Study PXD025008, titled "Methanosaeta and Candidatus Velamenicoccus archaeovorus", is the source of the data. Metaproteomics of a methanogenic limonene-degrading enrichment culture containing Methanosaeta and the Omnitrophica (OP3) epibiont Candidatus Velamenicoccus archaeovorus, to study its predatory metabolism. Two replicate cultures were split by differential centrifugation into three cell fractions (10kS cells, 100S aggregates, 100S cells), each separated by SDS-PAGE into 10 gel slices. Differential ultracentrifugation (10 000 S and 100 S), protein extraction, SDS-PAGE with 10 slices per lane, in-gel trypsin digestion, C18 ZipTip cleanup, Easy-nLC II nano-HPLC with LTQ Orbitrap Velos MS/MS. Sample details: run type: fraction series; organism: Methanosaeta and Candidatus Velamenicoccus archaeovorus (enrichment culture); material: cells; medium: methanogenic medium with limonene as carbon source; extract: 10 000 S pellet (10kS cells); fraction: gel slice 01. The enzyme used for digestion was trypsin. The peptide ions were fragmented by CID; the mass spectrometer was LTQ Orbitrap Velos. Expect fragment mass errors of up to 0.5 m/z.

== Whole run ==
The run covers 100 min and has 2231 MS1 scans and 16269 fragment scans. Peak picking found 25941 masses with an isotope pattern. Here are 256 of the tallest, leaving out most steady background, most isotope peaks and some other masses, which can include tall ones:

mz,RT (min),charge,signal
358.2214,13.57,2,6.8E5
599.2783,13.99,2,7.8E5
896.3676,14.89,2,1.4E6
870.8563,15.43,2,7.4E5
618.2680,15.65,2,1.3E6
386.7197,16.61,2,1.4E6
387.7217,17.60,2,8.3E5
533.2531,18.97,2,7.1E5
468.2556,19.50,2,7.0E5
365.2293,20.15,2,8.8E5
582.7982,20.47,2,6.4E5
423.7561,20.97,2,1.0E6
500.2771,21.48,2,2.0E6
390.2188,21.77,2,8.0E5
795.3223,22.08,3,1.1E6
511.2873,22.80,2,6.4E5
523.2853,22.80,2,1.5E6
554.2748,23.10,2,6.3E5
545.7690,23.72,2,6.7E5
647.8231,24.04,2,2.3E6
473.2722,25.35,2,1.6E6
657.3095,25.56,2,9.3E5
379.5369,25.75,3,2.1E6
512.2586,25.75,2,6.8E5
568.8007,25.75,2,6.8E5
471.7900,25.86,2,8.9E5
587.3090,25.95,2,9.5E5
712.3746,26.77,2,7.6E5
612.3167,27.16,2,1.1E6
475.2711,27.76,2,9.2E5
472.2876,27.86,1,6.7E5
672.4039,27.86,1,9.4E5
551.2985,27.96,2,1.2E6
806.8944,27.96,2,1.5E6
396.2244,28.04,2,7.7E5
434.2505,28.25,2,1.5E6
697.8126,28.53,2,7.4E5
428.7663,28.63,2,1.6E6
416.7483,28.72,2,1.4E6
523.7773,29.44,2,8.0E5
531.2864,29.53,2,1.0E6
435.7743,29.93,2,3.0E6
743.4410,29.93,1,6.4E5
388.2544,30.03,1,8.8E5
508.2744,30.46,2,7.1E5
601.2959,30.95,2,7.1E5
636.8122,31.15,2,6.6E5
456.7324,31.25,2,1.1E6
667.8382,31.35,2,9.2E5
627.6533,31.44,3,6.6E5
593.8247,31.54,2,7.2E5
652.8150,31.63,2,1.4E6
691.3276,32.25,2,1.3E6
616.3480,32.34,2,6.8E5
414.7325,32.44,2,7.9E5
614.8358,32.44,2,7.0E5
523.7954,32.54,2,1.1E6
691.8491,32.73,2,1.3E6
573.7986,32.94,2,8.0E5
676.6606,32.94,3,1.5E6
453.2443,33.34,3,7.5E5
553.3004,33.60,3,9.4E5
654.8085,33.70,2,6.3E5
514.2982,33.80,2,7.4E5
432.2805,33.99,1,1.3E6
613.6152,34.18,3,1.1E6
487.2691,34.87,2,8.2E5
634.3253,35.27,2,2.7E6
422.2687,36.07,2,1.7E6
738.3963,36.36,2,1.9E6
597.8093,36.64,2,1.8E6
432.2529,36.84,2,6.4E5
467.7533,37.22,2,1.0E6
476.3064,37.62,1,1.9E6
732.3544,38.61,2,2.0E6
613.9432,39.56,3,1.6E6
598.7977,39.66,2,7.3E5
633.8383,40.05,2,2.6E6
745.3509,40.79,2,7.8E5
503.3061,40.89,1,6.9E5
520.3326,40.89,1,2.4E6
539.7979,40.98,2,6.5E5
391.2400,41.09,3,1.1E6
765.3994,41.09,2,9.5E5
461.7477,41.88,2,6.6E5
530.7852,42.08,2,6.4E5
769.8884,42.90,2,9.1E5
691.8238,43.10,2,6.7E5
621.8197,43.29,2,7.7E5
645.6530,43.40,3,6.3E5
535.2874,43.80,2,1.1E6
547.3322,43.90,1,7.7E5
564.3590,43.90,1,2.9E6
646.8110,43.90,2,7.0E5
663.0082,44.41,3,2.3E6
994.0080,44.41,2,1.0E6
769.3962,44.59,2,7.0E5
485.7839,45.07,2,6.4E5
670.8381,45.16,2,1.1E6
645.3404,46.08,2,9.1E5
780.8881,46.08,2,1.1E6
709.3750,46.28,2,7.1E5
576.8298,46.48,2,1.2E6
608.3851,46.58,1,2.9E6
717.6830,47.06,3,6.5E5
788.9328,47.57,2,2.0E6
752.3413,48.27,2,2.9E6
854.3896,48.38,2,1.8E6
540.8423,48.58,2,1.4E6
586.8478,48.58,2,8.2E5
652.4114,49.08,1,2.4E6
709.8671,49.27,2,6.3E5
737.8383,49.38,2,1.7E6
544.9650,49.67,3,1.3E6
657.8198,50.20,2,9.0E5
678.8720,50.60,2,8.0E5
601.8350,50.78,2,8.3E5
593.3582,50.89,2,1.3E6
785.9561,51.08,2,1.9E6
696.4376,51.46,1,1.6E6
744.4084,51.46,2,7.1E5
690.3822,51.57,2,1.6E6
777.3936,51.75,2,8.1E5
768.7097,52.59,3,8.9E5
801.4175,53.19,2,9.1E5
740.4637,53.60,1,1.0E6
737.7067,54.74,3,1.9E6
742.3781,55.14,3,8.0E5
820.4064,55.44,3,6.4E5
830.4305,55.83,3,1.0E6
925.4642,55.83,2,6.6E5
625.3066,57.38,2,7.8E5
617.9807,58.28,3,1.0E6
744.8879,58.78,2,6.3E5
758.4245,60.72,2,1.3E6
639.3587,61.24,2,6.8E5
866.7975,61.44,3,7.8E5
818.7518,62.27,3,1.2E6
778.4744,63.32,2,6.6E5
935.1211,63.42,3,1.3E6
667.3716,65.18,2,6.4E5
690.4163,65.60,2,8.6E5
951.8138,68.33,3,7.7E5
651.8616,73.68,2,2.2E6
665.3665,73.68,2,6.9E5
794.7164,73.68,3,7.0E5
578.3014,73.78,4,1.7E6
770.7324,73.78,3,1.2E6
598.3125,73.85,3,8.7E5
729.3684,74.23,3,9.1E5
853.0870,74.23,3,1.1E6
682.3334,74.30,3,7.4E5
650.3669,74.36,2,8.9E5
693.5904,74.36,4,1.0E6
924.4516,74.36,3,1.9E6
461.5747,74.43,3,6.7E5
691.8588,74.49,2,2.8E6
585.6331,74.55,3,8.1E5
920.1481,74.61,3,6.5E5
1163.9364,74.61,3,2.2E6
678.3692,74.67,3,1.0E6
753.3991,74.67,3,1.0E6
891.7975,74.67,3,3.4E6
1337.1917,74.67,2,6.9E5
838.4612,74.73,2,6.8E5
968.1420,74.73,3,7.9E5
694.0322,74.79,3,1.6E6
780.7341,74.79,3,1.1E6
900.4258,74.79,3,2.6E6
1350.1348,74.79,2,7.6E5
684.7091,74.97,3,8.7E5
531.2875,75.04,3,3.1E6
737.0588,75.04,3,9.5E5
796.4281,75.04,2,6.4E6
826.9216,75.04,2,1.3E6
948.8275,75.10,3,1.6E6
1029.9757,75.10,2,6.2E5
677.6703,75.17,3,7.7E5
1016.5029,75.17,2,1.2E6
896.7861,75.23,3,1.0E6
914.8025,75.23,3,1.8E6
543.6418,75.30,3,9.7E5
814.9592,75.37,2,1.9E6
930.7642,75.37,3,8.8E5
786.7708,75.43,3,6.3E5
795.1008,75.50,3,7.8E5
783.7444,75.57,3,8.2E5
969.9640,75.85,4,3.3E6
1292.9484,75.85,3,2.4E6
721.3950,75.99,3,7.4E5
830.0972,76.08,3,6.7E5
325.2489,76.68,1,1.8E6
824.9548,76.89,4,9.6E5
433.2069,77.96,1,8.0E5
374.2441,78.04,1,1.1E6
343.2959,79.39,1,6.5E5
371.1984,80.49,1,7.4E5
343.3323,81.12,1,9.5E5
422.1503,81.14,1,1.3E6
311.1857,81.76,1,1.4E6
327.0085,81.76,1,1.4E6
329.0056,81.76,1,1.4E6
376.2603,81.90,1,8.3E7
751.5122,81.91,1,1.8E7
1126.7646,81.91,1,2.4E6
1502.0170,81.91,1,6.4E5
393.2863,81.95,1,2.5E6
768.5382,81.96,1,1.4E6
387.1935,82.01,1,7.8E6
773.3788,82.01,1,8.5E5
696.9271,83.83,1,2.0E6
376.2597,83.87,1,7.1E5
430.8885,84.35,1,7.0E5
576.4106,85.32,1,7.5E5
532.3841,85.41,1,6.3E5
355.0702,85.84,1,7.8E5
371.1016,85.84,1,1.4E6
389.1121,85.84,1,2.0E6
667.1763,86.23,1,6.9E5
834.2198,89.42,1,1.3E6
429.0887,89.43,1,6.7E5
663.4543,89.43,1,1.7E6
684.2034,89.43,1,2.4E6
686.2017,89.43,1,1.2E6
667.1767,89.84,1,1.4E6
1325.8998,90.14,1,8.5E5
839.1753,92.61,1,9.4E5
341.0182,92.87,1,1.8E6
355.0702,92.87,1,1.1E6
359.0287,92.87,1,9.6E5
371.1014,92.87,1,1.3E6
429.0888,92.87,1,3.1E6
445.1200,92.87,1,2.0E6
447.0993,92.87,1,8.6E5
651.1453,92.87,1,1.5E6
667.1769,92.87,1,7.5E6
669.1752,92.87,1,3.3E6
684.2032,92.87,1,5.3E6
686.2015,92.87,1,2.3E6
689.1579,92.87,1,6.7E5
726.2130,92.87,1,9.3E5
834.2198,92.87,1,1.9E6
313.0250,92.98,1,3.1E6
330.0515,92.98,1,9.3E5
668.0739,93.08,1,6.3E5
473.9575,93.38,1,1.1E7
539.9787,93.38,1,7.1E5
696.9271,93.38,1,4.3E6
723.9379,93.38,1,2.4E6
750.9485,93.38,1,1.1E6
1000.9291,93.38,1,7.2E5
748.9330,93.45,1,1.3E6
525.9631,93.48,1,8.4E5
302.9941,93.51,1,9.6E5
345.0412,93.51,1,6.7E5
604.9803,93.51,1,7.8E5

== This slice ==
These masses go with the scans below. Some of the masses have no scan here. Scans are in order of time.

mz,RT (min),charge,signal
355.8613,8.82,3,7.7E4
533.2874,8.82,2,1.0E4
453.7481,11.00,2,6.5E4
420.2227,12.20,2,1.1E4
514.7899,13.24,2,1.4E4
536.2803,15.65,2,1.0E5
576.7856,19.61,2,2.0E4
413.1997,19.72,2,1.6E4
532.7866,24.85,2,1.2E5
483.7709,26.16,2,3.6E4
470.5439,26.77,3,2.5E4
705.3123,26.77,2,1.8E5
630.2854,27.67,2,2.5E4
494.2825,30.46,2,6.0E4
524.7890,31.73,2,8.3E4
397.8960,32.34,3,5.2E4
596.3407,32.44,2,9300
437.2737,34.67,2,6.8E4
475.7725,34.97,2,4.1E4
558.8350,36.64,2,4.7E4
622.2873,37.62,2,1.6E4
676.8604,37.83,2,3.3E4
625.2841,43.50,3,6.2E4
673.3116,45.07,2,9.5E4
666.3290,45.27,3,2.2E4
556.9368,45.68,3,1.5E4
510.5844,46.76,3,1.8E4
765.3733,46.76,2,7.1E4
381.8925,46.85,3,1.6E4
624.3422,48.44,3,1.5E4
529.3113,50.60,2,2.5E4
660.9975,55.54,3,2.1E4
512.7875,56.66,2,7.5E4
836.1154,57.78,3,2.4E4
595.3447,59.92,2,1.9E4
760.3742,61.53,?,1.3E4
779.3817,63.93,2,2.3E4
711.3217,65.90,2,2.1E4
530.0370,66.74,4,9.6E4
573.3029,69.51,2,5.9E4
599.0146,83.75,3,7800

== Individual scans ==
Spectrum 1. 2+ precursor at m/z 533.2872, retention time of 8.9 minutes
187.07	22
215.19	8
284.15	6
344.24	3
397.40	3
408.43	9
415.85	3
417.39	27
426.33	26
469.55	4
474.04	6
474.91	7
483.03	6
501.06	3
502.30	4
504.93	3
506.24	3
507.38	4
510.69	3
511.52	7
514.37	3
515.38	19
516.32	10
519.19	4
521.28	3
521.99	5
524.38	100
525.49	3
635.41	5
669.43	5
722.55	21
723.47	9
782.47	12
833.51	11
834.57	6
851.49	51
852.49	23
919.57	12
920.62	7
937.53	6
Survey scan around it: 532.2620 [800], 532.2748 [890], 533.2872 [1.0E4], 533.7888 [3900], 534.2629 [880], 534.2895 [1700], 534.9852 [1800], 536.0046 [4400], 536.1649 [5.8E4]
Peaks accounted for: 187.07 a_2; 215.19 b_2; 284.15 y_2; 344.24 b_3; 397.40 y_3; 417.39 y_7-H2O(2+); 426.33 y_7(2+); 483.03 y_8(2+); 514.37 b_5-H2O; 524.38 parent-H2O(2+); 635.41 y_5; 669.43 b_6; 722.55 y_6; 723.47 y_6 M+1; 782.47 b_7; 833.51 y_7-H2O; 834.57 y_7-H2O M+1; 851.49 y_7; 852.49 y_7 M+1; 919.57 b_8; 920.62 b_8 M+1
Proposed peptide: TIESTHIHK (0.99)

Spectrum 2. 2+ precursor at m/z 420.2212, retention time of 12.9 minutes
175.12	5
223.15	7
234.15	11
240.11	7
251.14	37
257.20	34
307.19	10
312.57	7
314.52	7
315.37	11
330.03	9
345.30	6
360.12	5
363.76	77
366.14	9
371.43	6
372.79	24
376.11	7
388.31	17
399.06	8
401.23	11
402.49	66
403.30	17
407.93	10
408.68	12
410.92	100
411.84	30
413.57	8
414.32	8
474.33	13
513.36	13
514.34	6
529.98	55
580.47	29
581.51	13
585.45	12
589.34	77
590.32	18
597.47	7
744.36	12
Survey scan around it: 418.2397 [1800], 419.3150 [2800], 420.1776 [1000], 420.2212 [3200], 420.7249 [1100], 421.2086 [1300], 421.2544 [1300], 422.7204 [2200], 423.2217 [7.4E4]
Peaks accounted for: 175.12 y_1; 223.15 a_2; 251.14 b_2; 345.30 y_3; 363.76 y_6(2+); 366.14 b_3; 410.92 parent-H2O(2+); 474.33 y_4; 589.34 y_5
Proposed peptide: LHDELGR (0.98)

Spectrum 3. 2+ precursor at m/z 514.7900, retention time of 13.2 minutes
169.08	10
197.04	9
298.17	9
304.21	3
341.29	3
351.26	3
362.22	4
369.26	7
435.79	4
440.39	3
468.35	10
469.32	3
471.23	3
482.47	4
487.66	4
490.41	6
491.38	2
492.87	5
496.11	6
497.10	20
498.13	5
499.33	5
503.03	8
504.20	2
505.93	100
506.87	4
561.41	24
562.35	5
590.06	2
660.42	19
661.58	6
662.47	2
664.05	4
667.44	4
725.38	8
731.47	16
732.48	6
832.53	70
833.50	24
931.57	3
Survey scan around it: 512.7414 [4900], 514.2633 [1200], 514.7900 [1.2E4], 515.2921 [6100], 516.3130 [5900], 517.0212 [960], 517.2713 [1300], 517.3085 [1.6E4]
Peaks accounted for: 169.08 a_2; 197.04 b_2; 298.17 b_3; 341.29 a_4; 351.26 b_4-H2O; 362.22 y_4; 369.26 b_4; 440.39 a_5; 468.35 b_5; 469.32 b_5 M+1; 490.41 y_5; 491.38 y_5 M+1; 505.93 parent-H2O(2+); 561.41 y_6; 562.35 y_6 M+1; 660.42 y_7; 661.58 y_7 M+1; 667.44 b_7; 731.47 y_8; 732.48 y_8 M+1; 832.53 y_9; 833.50 y_9 M+1; 931.57 y_10
Proposed peptide: PVTAVAQGTGK (0.99)

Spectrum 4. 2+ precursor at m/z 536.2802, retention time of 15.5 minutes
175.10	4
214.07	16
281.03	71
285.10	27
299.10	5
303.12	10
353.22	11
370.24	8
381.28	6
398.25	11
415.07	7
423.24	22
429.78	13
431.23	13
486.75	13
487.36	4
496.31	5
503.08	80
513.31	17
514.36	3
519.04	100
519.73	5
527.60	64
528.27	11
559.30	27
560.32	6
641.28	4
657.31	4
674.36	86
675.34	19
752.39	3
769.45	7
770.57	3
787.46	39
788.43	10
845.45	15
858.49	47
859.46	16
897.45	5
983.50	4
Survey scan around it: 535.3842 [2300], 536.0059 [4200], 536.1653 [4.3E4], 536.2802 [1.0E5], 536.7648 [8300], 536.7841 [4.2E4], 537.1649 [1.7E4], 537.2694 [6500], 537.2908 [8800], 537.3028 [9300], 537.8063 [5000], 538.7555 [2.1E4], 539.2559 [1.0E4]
Peaks accounted for: 175.10 y_1; 214.07 b_2; 285.10 b_3; 303.12 y_2; 370.24 a_4; 381.28 b_4-NH3; 398.25 b_4; 429.78 y_7(2+); 431.23 y_3; 486.75 y_8(2+); 496.31 b_5-NH3; 513.31 b_5; 514.36 b_5 M+1; 527.60 parent-H2O(2+); 559.30 y_4; 560.32 y_4 M+1; 641.28 b_6; 657.31 y_5-NH3; 674.36 y_5; 675.34 y_5 M+1; 752.39 b_7-NH3; 787.46 y_6; 788.43 y_6 M+1; 858.49 y_7; 859.46 y_7 M+1; 897.45 b_8
Proposed peptide: VNALDQQQR (0.99)

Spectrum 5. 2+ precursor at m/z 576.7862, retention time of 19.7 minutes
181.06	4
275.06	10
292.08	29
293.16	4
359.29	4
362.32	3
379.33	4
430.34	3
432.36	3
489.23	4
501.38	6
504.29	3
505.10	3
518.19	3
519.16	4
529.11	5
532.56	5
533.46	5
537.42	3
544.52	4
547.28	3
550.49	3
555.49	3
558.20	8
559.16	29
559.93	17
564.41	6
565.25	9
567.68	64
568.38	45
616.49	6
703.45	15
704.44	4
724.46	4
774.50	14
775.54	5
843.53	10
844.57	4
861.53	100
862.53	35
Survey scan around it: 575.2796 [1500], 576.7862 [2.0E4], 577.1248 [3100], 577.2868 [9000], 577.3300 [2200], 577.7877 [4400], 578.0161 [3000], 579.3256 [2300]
Peaks accounted for: 275.06 b_2-NH3; 292.08 b_2; 359.29 y_3; 362.32 b_3-NH3; 379.33 b_3; 430.34 y_4; 432.36 b_4-H2O; 501.38 y_5; 537.42 b_5; 567.68 parent-H2O(2+); 616.49 y_6; 703.45 y_7; 704.44 y_7 M+1; 774.50 y_8; 775.54 y_8 M+1; 843.53 y_9-H2O; 861.53 y_9; 862.53 y_9 M+1
Proposed peptide: YQSASDAAIAR (0.99)

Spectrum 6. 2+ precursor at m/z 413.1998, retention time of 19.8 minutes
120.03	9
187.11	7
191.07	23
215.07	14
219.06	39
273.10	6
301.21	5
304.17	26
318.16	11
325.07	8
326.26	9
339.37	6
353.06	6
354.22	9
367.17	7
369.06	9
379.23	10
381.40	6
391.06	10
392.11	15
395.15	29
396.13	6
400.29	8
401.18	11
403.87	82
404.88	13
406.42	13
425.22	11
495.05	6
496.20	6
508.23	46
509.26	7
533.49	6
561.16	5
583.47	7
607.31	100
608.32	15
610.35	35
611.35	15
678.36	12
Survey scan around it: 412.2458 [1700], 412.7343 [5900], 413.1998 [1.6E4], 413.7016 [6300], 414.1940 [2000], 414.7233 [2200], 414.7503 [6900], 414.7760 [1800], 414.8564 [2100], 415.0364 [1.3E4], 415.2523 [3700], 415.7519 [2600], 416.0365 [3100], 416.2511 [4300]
Peaks accounted for: 191.07 a_2; 215.07 y_2-NH3; 219.06 b_2; 301.21 b_3-NH3; 304.17 y_5(2+); 318.16 b_3; 379.23 y_3; 403.87 parent-H2O(2+); 508.23 y_4; 509.26 y_4 M+1; 607.31 y_5; 608.32 y_5 M+1; 678.36 y_6
Proposed peptide: FAVEM(ox)GR (0.95)

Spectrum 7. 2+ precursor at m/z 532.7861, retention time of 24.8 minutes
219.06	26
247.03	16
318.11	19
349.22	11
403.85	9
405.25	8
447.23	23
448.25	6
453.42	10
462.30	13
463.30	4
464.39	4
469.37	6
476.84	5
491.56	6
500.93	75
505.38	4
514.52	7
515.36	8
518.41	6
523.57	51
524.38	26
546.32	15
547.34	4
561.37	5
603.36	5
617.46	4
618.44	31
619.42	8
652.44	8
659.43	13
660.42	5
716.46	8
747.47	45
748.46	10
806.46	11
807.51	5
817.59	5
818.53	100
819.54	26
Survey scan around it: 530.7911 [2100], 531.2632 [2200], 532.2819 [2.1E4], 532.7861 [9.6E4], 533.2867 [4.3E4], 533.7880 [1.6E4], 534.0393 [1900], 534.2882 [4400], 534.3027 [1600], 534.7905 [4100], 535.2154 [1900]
Peaks accounted for: 219.06 a_2; 247.03 b_2; 318.11 b_3; 349.22 y_3; 447.23 b_4; 448.25 b_4 M+1; 462.30 y_4; 463.30 y_4 M+1; 523.57 parent-H2O(2+); 561.37 y_5; 603.36 b_6; 618.44 y_6; 619.42 y_6 M+1; 716.46 b_7; 747.47 y_7; 748.46 y_7 M+1; 817.59 b_8; 818.53 y_8; 819.54 y_8 M+1
Proposed peptide: M(ox)VAEGVLTTK (0.99)

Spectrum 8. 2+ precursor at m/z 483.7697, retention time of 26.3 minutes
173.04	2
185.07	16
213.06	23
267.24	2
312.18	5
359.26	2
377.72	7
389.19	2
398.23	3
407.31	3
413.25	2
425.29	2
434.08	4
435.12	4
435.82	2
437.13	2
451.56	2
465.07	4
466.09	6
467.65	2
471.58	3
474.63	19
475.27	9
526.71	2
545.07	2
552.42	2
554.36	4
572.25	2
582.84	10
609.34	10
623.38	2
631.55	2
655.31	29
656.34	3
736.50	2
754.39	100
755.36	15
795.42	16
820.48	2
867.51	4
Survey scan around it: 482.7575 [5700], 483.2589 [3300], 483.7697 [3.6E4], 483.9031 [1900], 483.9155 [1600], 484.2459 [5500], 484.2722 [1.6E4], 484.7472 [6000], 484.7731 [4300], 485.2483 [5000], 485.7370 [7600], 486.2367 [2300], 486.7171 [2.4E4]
Peaks accounted for: 185.07 a_2; 213.06 b_2; 312.18 b_3; 377.72 y_6(2+); 407.31 y_3; 413.25 b_4; 425.29 y_7-H2O(2+); 474.63 parent-H2O(2+); 554.36 y_4; 655.31 y_5; 656.34 y_5 M+1; 754.39 y_6; 755.36 y_6 M+1; 820.48 b_7; 867.51 y_7
Proposed peptide: VLVTM(ox)YPK (0.99)

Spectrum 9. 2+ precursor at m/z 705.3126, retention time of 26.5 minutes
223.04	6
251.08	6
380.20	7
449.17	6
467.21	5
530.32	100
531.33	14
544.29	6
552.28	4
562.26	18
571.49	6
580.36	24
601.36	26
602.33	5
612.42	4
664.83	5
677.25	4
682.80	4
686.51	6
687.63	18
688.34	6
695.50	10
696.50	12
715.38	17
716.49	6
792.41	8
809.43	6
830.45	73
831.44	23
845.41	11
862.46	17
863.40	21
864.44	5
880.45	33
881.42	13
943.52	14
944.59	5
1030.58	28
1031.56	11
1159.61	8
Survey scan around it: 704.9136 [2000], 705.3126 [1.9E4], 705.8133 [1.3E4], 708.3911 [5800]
Peaks accounted for: 223.04 a_2; 251.08 b_2; 380.20 b_3; 449.17 b_4-H2O; 467.21 b_4; 530.32 y_4; 531.33 y_4 M+1; 552.28 a_5; 562.26 b_5-H2O; 571.49 y_10-H2O(2+); 580.36 b_5; 601.36 y_5; 602.33 y_5 M+1; 677.25 b_6-H2O; 695.50 b_6; 696.50 parent-H2O(2+); 715.38 y_6; 716.49 y_6 M+1; 792.41 b_7-NH3; 809.43 b_7; 830.45 y_7; 831.44 y_7 M+1; 862.46 b_8-H2O; 863.40 b_8-NH3; 864.44 b_8-NH3 M+1; 880.45 b_8; 881.42 b_8 M+1; 943.52 y_8; 944.59 y_8 M+1; 1030.58 y_9; 1031.56 y_9 M+1; 1159.61 y_10
Proposed peptide: SYESIDNAPEER (0.99)

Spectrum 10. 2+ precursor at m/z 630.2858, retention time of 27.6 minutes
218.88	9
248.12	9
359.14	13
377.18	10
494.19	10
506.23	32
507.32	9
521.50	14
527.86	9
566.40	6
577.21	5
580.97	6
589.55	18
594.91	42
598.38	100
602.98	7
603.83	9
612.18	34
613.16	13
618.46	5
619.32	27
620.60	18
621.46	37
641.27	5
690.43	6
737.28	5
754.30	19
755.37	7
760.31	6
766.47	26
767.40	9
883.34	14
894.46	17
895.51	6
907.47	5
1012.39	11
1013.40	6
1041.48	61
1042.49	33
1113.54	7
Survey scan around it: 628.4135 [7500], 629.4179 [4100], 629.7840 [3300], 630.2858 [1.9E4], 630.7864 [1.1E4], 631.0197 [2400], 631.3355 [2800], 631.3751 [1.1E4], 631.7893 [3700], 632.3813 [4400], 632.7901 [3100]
Peaks accounted for: 248.12 y_2; 359.14 y_3-H2O; 377.18 y_3; 494.19 b_4; 506.23 y_4; 507.32 y_4 M+1; 521.50 y_8(2+); 594.91 y_9(2+); 619.32 y_5; 621.46 parent-H2O(2+); 641.27 b_5; 737.28 b_6-NH3; 754.30 b_6; 755.37 b_6 M+1; 766.47 y_6; 767.40 y_6 M+1; 883.34 b_7; 894.46 y_7; 895.51 y_7 M+1; 1012.39 b_8; 1013.40 b_8 M+1; 1041.48 y_8; 1042.49 y_8 M+1; 1113.54 b_9
Proposed peptide: AM(ox)M(ox)QFLEETK (0.99)

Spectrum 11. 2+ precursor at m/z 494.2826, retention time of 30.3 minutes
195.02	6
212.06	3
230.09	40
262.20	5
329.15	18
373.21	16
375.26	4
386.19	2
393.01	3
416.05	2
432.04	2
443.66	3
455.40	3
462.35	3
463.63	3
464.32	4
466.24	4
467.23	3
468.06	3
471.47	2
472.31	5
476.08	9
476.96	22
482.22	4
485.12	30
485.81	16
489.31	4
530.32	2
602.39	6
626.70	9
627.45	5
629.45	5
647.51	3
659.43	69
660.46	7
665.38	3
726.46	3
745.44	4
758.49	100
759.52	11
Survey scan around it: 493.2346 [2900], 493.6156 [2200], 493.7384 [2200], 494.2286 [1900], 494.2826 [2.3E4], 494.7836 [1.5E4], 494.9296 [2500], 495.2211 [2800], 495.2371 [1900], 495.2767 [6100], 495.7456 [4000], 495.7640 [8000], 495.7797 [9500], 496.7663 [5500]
Peaks accounted for: 212.06 b_2-H2O; 230.09 b_2; 262.20 y_2; 329.15 b_3; 375.26 y_3; 386.19 b_4; 472.31 y_4-NH3; 482.22 b_5-NH3; 485.12 parent-H2O(2+); 489.31 y_4; 602.39 y_5; 659.43 y_6; 660.46 y_6 M+1; 726.46 b_7; 758.49 y_7; 759.52 y_7 M+1
Proposed peptide: TQVGLNLSR (0.99)

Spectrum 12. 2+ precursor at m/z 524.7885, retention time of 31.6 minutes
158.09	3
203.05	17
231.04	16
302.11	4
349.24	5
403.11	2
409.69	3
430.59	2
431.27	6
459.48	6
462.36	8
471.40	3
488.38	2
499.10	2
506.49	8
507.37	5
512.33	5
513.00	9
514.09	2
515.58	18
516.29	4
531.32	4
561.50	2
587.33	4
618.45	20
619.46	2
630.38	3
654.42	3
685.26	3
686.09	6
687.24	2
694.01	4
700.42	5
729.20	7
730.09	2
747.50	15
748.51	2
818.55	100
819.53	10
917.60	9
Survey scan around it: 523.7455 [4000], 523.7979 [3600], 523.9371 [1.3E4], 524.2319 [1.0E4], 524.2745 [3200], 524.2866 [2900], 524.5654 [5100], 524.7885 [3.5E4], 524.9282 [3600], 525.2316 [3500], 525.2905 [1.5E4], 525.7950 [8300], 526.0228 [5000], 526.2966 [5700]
Against scan 7, this peptide measures about 16.00 Da lighter. Recurring here: that scan's y_3, y_4, y_6, y_7 and y_8. Shifted by that mass: that scan's b_2 to 231.04, b_3 to 302.11, b_4 to 431.27, b_6 to 587.33, b_7 to 700.42.
Peaks accounted for: 203.05 a_2; 231.04 b_2; 302.11 b_3; 349.24 y_3; 431.27 b_4; 459.48 y_9(2+); 462.36 y_4; 488.38 b_5; 515.58 parent-H2O(2+); 587.33 b_6; 618.45 y_6; 619.46 y_6 M+1; 700.42 b_7; 747.50 y_7; 748.51 y_7 M+1; 818.55 y_8; 819.53 y_8 M+1; 917.60 y_9
Proposed peptide: MVAEGVLTTK (0.99)

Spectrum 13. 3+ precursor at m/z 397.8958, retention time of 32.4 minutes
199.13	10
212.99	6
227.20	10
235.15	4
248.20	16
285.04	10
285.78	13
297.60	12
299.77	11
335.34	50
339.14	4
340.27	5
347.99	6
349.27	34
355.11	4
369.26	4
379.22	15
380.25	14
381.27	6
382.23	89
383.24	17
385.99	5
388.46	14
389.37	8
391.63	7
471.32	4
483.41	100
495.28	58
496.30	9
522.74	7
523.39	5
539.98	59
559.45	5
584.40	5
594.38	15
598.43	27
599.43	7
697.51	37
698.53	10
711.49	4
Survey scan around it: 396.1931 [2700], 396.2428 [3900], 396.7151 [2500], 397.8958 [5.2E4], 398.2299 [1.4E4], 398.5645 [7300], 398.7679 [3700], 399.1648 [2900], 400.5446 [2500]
Peaks accounted for: 199.13 a_2; 227.20 b_2; 248.20 y_4(2+); 285.04 y_2; 297.60 y_5(2+); 299.77 b_6(2+); 340.27 b_7-H2O(2+); 349.27 b_7(2+); 382.23 y_3; 383.24 y_3 M+1; 483.41 y_9(2+); 495.28 y_4; 496.30 y_4 M+1; 539.98 y_10(2+); 594.38 y_5; 598.43 b_6; 599.43 b_6 M+1; 697.51 b_7; 698.53 b_7 M+1
Proposed peptide: LLKDGAVLPHE (0.99)

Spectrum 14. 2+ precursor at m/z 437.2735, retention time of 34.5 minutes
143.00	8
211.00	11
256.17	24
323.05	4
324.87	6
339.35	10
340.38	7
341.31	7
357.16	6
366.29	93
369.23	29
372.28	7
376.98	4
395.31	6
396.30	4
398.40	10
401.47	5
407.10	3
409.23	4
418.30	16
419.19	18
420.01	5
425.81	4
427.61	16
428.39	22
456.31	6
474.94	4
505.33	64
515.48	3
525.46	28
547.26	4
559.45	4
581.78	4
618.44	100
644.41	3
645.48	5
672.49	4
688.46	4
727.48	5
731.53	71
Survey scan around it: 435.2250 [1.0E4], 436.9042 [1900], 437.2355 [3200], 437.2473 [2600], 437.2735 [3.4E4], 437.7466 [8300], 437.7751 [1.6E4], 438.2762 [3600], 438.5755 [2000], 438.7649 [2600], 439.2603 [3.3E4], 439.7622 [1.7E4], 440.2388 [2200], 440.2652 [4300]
Peaks accounted for: 143.00 b_2; 256.17 b_3; 341.31 a_4; 366.29 y_7(2+); 369.23 b_4; 418.30 y_4; 428.39 parent-H2O(2+); 456.31 b_5; 505.33 y_5; 525.46 b_6-H2O; 618.44 y_6; 727.48 b_8; 731.53 y_7
Proposed peptide: AAILSSLAK (0.99)

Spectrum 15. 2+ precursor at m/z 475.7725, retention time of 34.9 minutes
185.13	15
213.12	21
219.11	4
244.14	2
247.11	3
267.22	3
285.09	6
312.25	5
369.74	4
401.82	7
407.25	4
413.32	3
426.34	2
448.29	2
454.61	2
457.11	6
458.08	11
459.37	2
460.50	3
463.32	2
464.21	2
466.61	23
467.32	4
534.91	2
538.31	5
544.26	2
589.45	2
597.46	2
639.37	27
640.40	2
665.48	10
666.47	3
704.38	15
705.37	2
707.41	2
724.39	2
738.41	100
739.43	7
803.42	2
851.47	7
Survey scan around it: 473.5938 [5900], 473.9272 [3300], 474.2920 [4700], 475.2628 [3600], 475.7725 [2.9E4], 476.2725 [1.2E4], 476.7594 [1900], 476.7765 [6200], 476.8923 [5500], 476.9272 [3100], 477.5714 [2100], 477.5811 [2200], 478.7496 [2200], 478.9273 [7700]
Relative to scan 8, this peptide measures about 15.99 Da lighter. Shared peaks include that scan's b_2, b_3, b_4 and y_3. Moved by the same mass, divided by the ion's charge: scan 8's y_4 to 538.31, y_5 to 639.37, y_6 to 738.41, y_6(2+) to 369.74, y_7 to 851.47.
Peaks accounted for: 185.13 a_2; 213.12 b_2; 244.14 y_2; 312.25 b_3; 369.74 y_6(2+); 407.25 y_3; 413.32 b_4; 426.34 y_7(2+); 466.61 parent-H2O(2+); 538.31 y_4; 544.26 b_5; 639.37 y_5; 640.40 y_5 M+1; 707.41 b_6; 738.41 y_6; 739.43 y_6 M+1; 851.47 y_7
Proposed peptide: VLVTMYPK (0.99)

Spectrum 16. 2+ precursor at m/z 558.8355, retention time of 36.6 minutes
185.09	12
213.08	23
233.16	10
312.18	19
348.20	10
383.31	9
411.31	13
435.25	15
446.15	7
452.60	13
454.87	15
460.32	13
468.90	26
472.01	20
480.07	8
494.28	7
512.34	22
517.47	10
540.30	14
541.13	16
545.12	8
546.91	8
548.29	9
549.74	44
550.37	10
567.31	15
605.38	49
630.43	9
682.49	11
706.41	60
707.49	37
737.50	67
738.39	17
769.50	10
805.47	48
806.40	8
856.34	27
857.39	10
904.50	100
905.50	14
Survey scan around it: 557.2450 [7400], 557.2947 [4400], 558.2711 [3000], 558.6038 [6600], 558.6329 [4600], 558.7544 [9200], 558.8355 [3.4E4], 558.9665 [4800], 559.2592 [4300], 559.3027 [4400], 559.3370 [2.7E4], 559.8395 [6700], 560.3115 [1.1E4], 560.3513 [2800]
Peaks accounted for: 185.09 a_2; 213.08 b_2; 312.18 b_3; 348.20 y_4; 383.31 a_4; 411.31 b_4; 435.25 y_5; 494.28 b_5-H2O; 512.34 b_5; 548.29 y_6; 549.74 parent-H2O(2+); 605.38 y_7; 682.49 b_7; 706.41 y_8; 769.50 b_8; 805.47 y_9; 806.40 y_9 M+1; 904.50 y_10; 905.50 y_10 M+1
Proposed peptide: LVVVTGLSGSGK (0.99)

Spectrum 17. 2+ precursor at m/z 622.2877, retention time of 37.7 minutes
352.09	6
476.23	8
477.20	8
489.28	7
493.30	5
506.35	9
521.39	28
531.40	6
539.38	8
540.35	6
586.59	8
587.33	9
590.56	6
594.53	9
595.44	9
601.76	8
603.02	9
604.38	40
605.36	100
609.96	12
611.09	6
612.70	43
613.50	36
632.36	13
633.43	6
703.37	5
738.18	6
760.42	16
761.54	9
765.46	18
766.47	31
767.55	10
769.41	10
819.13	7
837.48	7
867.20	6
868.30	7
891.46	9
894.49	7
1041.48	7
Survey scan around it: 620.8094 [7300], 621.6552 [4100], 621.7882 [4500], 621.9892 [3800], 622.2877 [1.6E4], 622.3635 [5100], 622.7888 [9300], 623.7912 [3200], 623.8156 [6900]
Relative to scan 10, the neutral mass is about 16.00 Da lighter. Recurring here: that scan's y_4, y_6, y_7, y_8 and y_8(2+). Shifted by that mass: that scan's b_6 to 738.18, b_7 to 867.20.
Peaks accounted for: 489.28 y_4-NH3; 506.35 y_4; 521.39 y_8(2+); 738.18 b_6; 766.47 y_6; 767.55 y_6 M+1; 867.20 b_7; 894.49 y_7; 1041.48 y_8
Proposed peptide: AMM(ox)QFLEETK (0.99)

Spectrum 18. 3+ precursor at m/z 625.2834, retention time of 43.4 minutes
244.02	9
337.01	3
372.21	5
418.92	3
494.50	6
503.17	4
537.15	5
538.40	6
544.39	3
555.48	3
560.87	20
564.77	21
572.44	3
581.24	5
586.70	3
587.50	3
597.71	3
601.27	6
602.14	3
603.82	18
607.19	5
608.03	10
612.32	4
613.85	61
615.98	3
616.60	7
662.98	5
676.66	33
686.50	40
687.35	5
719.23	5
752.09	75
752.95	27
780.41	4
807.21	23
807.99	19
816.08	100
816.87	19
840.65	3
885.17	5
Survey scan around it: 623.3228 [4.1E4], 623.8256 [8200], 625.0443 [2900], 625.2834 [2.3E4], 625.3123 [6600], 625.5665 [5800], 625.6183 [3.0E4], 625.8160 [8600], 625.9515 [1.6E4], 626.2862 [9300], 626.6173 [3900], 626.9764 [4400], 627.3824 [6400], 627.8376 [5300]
Peaks accounted for: 244.02 b_2; 372.21 b_3; 418.92 y_7(2+); 503.17 b_4; 564.77 y_9(2+); 686.50 y_11(2+); 752.09 y_12(2+); 807.21 y_13-H2O(2+) or y_13-NH3(2+); 816.08 y_13(2+)
Proposed peptide: DQQMEDQYFGSIKER (0.70)

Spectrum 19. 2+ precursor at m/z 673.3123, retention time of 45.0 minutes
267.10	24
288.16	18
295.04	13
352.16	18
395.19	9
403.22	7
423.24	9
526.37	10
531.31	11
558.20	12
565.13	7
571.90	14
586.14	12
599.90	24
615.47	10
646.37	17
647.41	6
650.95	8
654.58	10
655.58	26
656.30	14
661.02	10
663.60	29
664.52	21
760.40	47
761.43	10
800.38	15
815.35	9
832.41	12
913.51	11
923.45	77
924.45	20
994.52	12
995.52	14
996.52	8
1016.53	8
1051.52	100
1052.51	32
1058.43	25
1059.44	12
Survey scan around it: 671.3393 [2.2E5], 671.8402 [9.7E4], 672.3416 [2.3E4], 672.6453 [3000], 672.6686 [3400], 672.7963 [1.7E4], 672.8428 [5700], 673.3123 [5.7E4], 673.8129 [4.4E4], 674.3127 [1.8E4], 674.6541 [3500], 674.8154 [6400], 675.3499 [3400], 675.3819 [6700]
Peaks accounted for: 267.10 a_2; 288.16 y_2; 295.04 b_2; 352.16 b_3; 395.19 a_4; 403.22 y_3; 423.24 b_4; 526.37 y_9(2+); 531.31 y_4; 586.14 b_5; 599.90 y_10(2+); 646.37 y_5; 647.41 y_5 M+1; 760.40 y_6; 761.43 y_6 M+1; 815.35 b_7; 923.45 y_7; 924.45 y_7 M+1; 994.52 y_8; 1051.52 y_9; 1052.51 y_9 M+1; 1058.43 b_9; 1059.44 b_9 M+1
Proposed peptide: FFGAYNDQDLR (0.99)

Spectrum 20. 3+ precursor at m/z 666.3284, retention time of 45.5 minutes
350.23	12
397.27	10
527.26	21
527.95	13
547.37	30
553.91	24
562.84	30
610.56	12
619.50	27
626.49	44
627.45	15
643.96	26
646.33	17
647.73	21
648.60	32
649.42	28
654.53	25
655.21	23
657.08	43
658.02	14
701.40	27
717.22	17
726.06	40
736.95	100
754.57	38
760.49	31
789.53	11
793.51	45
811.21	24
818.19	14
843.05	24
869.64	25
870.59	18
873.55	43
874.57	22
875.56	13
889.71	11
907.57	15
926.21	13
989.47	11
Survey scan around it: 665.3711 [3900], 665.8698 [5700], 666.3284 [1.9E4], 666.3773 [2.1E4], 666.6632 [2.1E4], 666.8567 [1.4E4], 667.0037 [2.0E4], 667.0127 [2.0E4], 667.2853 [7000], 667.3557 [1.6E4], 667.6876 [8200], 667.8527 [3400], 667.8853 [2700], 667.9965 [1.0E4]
Peaks accounted for: 547.37 y_5; 553.91 b_10-H2O(2+); 562.84 b_10(2+); 610.56 b_11-H2O(2+); 619.50 b_11(2+); 646.33 y_6; 726.06 b_13(2+); 754.57 b_14(2+); 760.49 y_7; 811.21 b_15(2+); 818.19 y_15(2+); 873.55 y_8; 874.57 y_8 M+1; 926.21 b_17(2+) or y_17-H2O(2+)
Proposed peptide: KSM(ox)PGMM(ox)ETVLNVGLTEK (0.40); else KSM(ox)PGM(ox)METVLNVGLTEK (0.30); else KSMPGM(ox)M(ox)ETVLNVGLTEK (0.25)

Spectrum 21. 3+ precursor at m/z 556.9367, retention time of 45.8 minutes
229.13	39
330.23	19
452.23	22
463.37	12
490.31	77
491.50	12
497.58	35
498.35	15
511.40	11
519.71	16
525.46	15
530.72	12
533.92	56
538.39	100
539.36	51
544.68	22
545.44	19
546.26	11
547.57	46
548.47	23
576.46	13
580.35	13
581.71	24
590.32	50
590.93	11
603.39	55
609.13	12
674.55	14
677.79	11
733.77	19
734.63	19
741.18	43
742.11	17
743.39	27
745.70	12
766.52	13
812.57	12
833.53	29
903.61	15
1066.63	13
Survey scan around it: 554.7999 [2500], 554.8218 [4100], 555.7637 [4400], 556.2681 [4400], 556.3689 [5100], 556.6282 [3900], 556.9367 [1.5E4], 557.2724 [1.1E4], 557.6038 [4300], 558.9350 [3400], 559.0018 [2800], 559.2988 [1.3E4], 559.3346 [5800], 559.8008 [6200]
Peaks accounted for: 452.23 b_8(2+); 490.31 y_4 or b_4; 533.92 y_9(2+) or b_9(2+); 590.32 y_10(2+) or b_10(2+); 603.39 y_5 or b_5; 674.55 b_12-H2O(2+) or b_6; 766.52 y_6; 903.61 b_8; 1066.63 y_9 or b_9
Proposed peptide: RGEFLANDYLGEER (0.90)

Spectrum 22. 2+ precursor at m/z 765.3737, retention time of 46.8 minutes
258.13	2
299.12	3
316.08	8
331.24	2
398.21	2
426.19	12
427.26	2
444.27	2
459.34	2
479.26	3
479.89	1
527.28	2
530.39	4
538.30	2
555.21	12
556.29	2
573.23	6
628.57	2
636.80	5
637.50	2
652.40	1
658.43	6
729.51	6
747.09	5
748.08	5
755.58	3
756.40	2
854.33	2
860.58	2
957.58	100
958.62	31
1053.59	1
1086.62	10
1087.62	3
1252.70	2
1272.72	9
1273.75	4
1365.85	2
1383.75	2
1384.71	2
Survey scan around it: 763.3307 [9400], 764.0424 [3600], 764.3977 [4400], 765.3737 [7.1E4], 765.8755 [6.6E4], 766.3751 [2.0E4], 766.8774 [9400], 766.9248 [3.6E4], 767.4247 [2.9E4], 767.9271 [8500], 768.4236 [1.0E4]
Peaks accounted for: 258.13 b_2; 331.24 y_3; 426.19 b_3-H2O; 444.27 b_3; 459.34 y_4; 479.26 y_9(2+); 530.39 y_5; 555.21 b_4-H2O; 573.23 b_4; 636.80 y_11(2+); 658.43 y_6; 729.51 y_7; 957.58 y_9; 958.62 y_9 M+1; 1086.62 y_10; 1087.62 y_10 M+1; 1252.70 b_11-H2O; 1272.72 y_11; 1273.75 y_11 M+1
Proposed peptide: EQWEPMAQAQALK (0.99)

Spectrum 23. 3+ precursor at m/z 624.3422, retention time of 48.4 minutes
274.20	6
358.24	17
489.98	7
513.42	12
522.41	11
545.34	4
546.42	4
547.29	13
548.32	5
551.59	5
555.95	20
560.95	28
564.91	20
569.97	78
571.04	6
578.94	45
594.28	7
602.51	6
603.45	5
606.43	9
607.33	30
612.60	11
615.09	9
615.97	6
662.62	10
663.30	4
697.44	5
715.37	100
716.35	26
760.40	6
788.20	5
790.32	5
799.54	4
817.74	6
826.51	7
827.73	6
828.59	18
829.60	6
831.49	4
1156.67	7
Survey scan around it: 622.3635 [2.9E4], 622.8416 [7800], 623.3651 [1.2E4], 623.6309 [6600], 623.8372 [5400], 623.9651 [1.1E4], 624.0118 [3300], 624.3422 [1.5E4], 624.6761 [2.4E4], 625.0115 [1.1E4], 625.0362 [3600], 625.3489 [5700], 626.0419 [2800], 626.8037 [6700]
Peaks accounted for: 274.20 y_2; 358.24 y_7(2+); 513.42 b_9-H2O(2+); 522.41 b_9(2+); 547.29 y_5; 548.32 y_5 M+1; 551.59 y_11(2+); 569.97 b_10-H2O(2+); 578.94 b_10(2+); 662.62 b_12(2+); 697.44 y_7-H2O; 715.37 y_7; 716.35 y_7 M+1; 799.54 b_15(2+); 828.59 y_8; 829.60 y_8 M+1; 1156.67 b_10
Proposed peptide: LRNISWTATLPAGTDVR (0.90)

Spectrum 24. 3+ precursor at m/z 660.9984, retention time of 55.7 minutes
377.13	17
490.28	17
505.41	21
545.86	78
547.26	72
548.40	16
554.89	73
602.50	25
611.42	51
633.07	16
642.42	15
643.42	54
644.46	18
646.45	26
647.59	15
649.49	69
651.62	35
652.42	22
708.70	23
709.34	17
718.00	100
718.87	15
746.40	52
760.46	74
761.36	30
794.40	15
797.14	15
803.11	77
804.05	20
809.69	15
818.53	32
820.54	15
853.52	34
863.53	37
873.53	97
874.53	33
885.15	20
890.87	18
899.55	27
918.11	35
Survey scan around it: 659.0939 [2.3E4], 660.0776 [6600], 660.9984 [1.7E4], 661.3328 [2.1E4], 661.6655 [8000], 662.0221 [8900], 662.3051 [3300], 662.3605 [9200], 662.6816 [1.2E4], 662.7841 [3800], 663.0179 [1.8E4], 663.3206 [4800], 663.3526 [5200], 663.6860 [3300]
Peaks accounted for: 377.13 y_3; 490.28 y_4; 505.41 b_9(2+); 547.26 y_5; 548.40 y_5 M+1; 554.89 b_10(2+); 611.42 b_11(2+); 646.45 y_6; 718.00 b_13(2+); 746.40 b_14(2+); 760.46 y_7; 803.11 b_15(2+); 853.52 b_16(2+); 873.53 y_8; 874.53 y_8 M+1; 918.11 b_17(2+)
Proposed peptide: KSM(ox)PGMMETVLNVGLTEK (0.50); else KSMPGMM(ox)ETVLNVGLTEK (0.25); else KSMPGM(ox)METVLNVGLTEK (0.25)

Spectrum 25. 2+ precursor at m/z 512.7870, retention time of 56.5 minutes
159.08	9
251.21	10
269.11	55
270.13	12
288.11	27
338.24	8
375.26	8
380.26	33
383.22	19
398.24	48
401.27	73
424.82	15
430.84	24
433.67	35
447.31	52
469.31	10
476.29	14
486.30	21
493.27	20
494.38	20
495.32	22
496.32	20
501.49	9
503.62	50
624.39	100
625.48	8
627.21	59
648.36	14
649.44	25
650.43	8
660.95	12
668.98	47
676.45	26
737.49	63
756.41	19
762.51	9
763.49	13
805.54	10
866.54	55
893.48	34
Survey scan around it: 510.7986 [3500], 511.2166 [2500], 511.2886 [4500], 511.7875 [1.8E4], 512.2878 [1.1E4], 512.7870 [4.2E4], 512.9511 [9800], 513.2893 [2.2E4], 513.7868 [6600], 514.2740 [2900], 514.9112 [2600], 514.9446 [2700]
Peaks accounted for: 159.08 b_2; 251.21 y_2-H2O; 269.11 y_2; 288.11 b_3; 383.22 b_4-H2O; 398.24 y_3; 401.27 b_4; 433.67 y_7(2+); 447.31 b_8(2+); 469.31 y_8(2+); 486.30 a_5; 493.27 y_4-H2O; 503.62 parent-H2O(2+); 624.39 y_5; 625.48 y_5 M+1; 737.49 y_6; 756.41 b_7; 866.54 y_7; 893.48 b_8
Proposed peptide: SAELILEHL (0.99)

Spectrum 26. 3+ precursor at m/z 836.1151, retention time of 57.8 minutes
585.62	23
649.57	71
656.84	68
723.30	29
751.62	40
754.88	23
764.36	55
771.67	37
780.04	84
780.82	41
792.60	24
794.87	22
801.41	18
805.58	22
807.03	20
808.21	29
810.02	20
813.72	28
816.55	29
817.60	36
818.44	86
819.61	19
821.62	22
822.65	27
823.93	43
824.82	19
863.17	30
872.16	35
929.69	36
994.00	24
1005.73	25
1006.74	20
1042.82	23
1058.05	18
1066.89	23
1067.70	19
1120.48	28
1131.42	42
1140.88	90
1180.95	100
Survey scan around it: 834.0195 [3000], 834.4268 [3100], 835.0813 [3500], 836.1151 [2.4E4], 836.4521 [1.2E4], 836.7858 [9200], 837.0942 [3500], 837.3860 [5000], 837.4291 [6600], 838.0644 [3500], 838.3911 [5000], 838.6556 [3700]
Peaks accounted for: 649.57 y_5; 751.62 b_14(2+); 764.36 y_6; 780.04 b_15(2+); 816.55 b_8; 863.17 b_17-H2O(2+); 872.16 b_17(2+); 929.69 b_9 or b_18(2+); 1005.73 y_9; 1042.82 b_10; 1120.48 y_10; 1131.42 b_21(2+); 1140.88 y_21(2+); 1180.95 b_22(2+)
Proposed peptide: IIGANPHIIIQSEDGIADFQQVK (0.99)

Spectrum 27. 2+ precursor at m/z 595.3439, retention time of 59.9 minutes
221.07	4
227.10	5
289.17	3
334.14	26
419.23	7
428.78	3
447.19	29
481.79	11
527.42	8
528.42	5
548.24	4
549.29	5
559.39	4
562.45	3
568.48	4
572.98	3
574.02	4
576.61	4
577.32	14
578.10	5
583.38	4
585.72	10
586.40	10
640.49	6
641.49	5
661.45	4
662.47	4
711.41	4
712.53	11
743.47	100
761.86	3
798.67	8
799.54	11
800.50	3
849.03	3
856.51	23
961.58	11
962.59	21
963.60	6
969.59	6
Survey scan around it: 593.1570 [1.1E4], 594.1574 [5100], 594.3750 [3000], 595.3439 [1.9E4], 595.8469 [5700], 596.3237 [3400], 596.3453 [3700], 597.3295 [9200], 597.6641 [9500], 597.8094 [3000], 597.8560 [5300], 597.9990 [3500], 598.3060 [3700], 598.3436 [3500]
Peaks accounted for: 221.07 b_2; 334.14 b_3; 419.23 a_4; 428.78 y_8(2+); 447.19 b_4; 586.40 parent-H2O(2+); 743.47 y_7; 856.51 y_8; 969.59 y_9
Proposed peptide: GYLLPTDLGIK (0.90)

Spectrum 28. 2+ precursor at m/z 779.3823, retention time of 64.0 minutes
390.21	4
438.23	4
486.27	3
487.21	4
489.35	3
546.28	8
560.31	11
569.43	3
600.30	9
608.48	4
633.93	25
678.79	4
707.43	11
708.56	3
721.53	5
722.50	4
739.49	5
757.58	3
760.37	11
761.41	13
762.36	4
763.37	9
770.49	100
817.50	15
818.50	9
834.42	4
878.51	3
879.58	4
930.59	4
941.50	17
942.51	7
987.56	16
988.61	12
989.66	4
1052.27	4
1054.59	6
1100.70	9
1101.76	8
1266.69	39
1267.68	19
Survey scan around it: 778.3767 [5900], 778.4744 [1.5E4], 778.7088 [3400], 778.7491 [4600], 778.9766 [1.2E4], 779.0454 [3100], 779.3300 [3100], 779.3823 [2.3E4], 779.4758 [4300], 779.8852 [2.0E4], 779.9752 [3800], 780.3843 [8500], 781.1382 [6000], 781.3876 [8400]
Peaks accounted for: 390.21 y_4; 487.21 b_4-NH3; 560.31 y_6; 600.30 b_5-NH3; 633.93 y_12(2+); 707.43 y_7; 708.56 y_7 M+1; 760.37 y_8-H2O; 761.41 y_8-NH3; 763.37 b_6-NH3; 770.49 parent-H2O(2+); 834.42 b_7-NH3; 941.50 y_9; 942.51 y_9 M+1; 1054.59 y_10; 1266.69 y_12; 1267.68 y_12 M+1
Proposed peptide: QYPDLYAFGLGGEK (0.90)

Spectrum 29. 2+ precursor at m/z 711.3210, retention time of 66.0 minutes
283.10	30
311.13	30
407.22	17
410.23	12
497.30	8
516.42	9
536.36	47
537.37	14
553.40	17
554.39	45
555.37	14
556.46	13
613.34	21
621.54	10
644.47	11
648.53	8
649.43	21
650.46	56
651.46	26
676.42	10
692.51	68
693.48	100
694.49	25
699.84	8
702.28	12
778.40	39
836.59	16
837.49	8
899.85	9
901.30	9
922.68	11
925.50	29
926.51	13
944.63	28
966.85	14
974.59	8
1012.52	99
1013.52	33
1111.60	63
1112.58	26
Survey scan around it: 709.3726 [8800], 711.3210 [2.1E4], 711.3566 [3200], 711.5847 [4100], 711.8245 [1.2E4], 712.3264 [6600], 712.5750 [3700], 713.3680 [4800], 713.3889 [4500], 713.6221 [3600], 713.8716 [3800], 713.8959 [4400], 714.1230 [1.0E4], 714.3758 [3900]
Peaks accounted for: 283.10 a_2; 311.13 b_2; 410.23 b_3; 497.30 b_4; 516.42 y_4-H2O; 644.47 b_5; 649.43 y_5; 702.28 parent-H2O(2+); 778.40 y_6; 925.50 y_7; 926.51 y_7 M+1; 1012.52 y_8; 1013.52 y_8 M+1; 1111.60 y_9; 1112.58 y_9 M+1
Proposed peptide: FYVSFEDDLMR (0.99)

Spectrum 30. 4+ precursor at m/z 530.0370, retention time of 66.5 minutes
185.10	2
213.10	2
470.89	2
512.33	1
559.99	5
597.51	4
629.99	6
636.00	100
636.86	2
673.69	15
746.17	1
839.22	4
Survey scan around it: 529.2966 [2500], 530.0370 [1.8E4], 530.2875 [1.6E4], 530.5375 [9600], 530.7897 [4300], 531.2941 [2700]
Peaks accounted for: 185.10 a_2; 213.10 b_2; 559.99 y_14(3+); 597.51 y_15(3+); 636.00 y_16(3+); 673.69 y_17(3+); 839.22 y_14(2+)
Proposed peptide: VIDIWTHTTDKVSDLVFK (0.90)

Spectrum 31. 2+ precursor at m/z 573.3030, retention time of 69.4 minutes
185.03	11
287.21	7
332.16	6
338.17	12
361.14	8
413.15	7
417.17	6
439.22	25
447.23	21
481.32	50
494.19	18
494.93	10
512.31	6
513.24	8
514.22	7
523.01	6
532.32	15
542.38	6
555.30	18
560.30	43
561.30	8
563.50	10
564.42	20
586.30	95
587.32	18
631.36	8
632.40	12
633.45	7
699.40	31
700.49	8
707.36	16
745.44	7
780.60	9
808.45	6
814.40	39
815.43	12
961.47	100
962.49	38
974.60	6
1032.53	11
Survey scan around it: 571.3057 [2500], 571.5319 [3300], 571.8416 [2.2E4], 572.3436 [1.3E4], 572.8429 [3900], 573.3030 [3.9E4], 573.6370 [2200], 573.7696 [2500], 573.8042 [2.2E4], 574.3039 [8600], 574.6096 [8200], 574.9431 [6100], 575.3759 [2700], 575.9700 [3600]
Peaks accounted for: 185.03 b_2; 332.16 b_3; 338.17 y_2; 439.22 y_3; 447.23 b_4; 481.32 y_7(2+); 532.32 a_5; 542.38 b_5-H2O; 560.30 b_5; 561.30 b_5 M+1; 564.42 parent-H2O(2+); 586.30 y_4; 587.32 y_4 M+1; 699.40 y_5; 700.49 y_5 M+1; 707.36 b_6; 808.45 b_7; 814.40 y_6; 815.43 y_6 M+1; 961.47 y_7; 962.49 y_7 M+1; 1032.53 y_8
Proposed peptide: LAFDIFTYR (0.99)

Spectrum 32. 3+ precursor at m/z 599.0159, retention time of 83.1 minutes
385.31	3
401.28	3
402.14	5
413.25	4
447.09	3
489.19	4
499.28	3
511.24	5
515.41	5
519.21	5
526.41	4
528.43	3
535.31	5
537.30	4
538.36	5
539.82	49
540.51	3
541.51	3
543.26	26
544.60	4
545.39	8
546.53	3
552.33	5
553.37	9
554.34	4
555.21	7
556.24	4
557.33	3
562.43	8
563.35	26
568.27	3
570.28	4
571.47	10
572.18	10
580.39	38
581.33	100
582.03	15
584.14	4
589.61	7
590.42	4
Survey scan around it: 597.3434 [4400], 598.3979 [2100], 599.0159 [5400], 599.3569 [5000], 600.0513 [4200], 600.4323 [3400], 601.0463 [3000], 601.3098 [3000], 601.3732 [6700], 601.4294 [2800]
Peaks accounted for: no ion series assigned
Proposed peptide: none found

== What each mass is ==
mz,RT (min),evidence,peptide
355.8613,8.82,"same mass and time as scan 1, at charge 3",TIESTHIHK
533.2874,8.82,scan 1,TIESTHIHK
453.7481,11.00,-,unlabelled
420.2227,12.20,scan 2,LHDELGR
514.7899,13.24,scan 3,PVTAVAQGTGK
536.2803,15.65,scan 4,VNALDQQQR
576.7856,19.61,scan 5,YQSASDAAIAR
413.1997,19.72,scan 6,FAVEM(ox)GR
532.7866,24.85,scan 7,M(ox)VAEGVLTTK
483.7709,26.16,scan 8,VLVTM(ox)YPK
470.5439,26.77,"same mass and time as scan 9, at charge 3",SYESIDNAPEER
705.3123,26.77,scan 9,SYESIDNAPEER
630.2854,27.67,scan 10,AM(ox)M(ox)QFLEETK
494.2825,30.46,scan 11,TQVGLNLSR
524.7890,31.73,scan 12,MVAEGVLTTK
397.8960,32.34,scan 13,LLKDGAVLPHE
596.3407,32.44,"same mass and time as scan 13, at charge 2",LLKDGAVLPHE
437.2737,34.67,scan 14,AAILSSLAK
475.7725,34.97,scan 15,VLVTMYPK
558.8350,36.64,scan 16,LVVVTGLSGSGK
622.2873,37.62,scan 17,AMM(ox)QFLEETK
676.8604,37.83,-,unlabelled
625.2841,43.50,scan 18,DQQMEDQYFGSIKER (uncertain)
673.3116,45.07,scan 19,FFGAYNDQDLR
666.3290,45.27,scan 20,KSM(ox)PGMM(ox)ETVLNVGLTEK (site uncertain)
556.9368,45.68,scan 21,RGEFLANDYLGEER
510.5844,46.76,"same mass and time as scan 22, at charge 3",EQWEPMAQAQALK
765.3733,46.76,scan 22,EQWEPMAQAQALK
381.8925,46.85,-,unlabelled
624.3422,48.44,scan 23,LRNISWTATLPAGTDVR
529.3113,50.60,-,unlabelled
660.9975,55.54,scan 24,KSM(ox)PGMMETVLNVGLTEK (site uncertain)
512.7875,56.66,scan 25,SAELILEHL
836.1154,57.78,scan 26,IIGANPHIIIQSEDGIADFQQVK
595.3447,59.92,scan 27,GYLLPTDLGIK
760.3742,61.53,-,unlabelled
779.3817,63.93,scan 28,QYPDLYAFGLGGEK
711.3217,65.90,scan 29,FYVSFEDDLMR
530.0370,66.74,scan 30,VIDIWTHTTDKVSDLVFK
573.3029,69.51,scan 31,LAFDIFTYR
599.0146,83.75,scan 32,unlabelled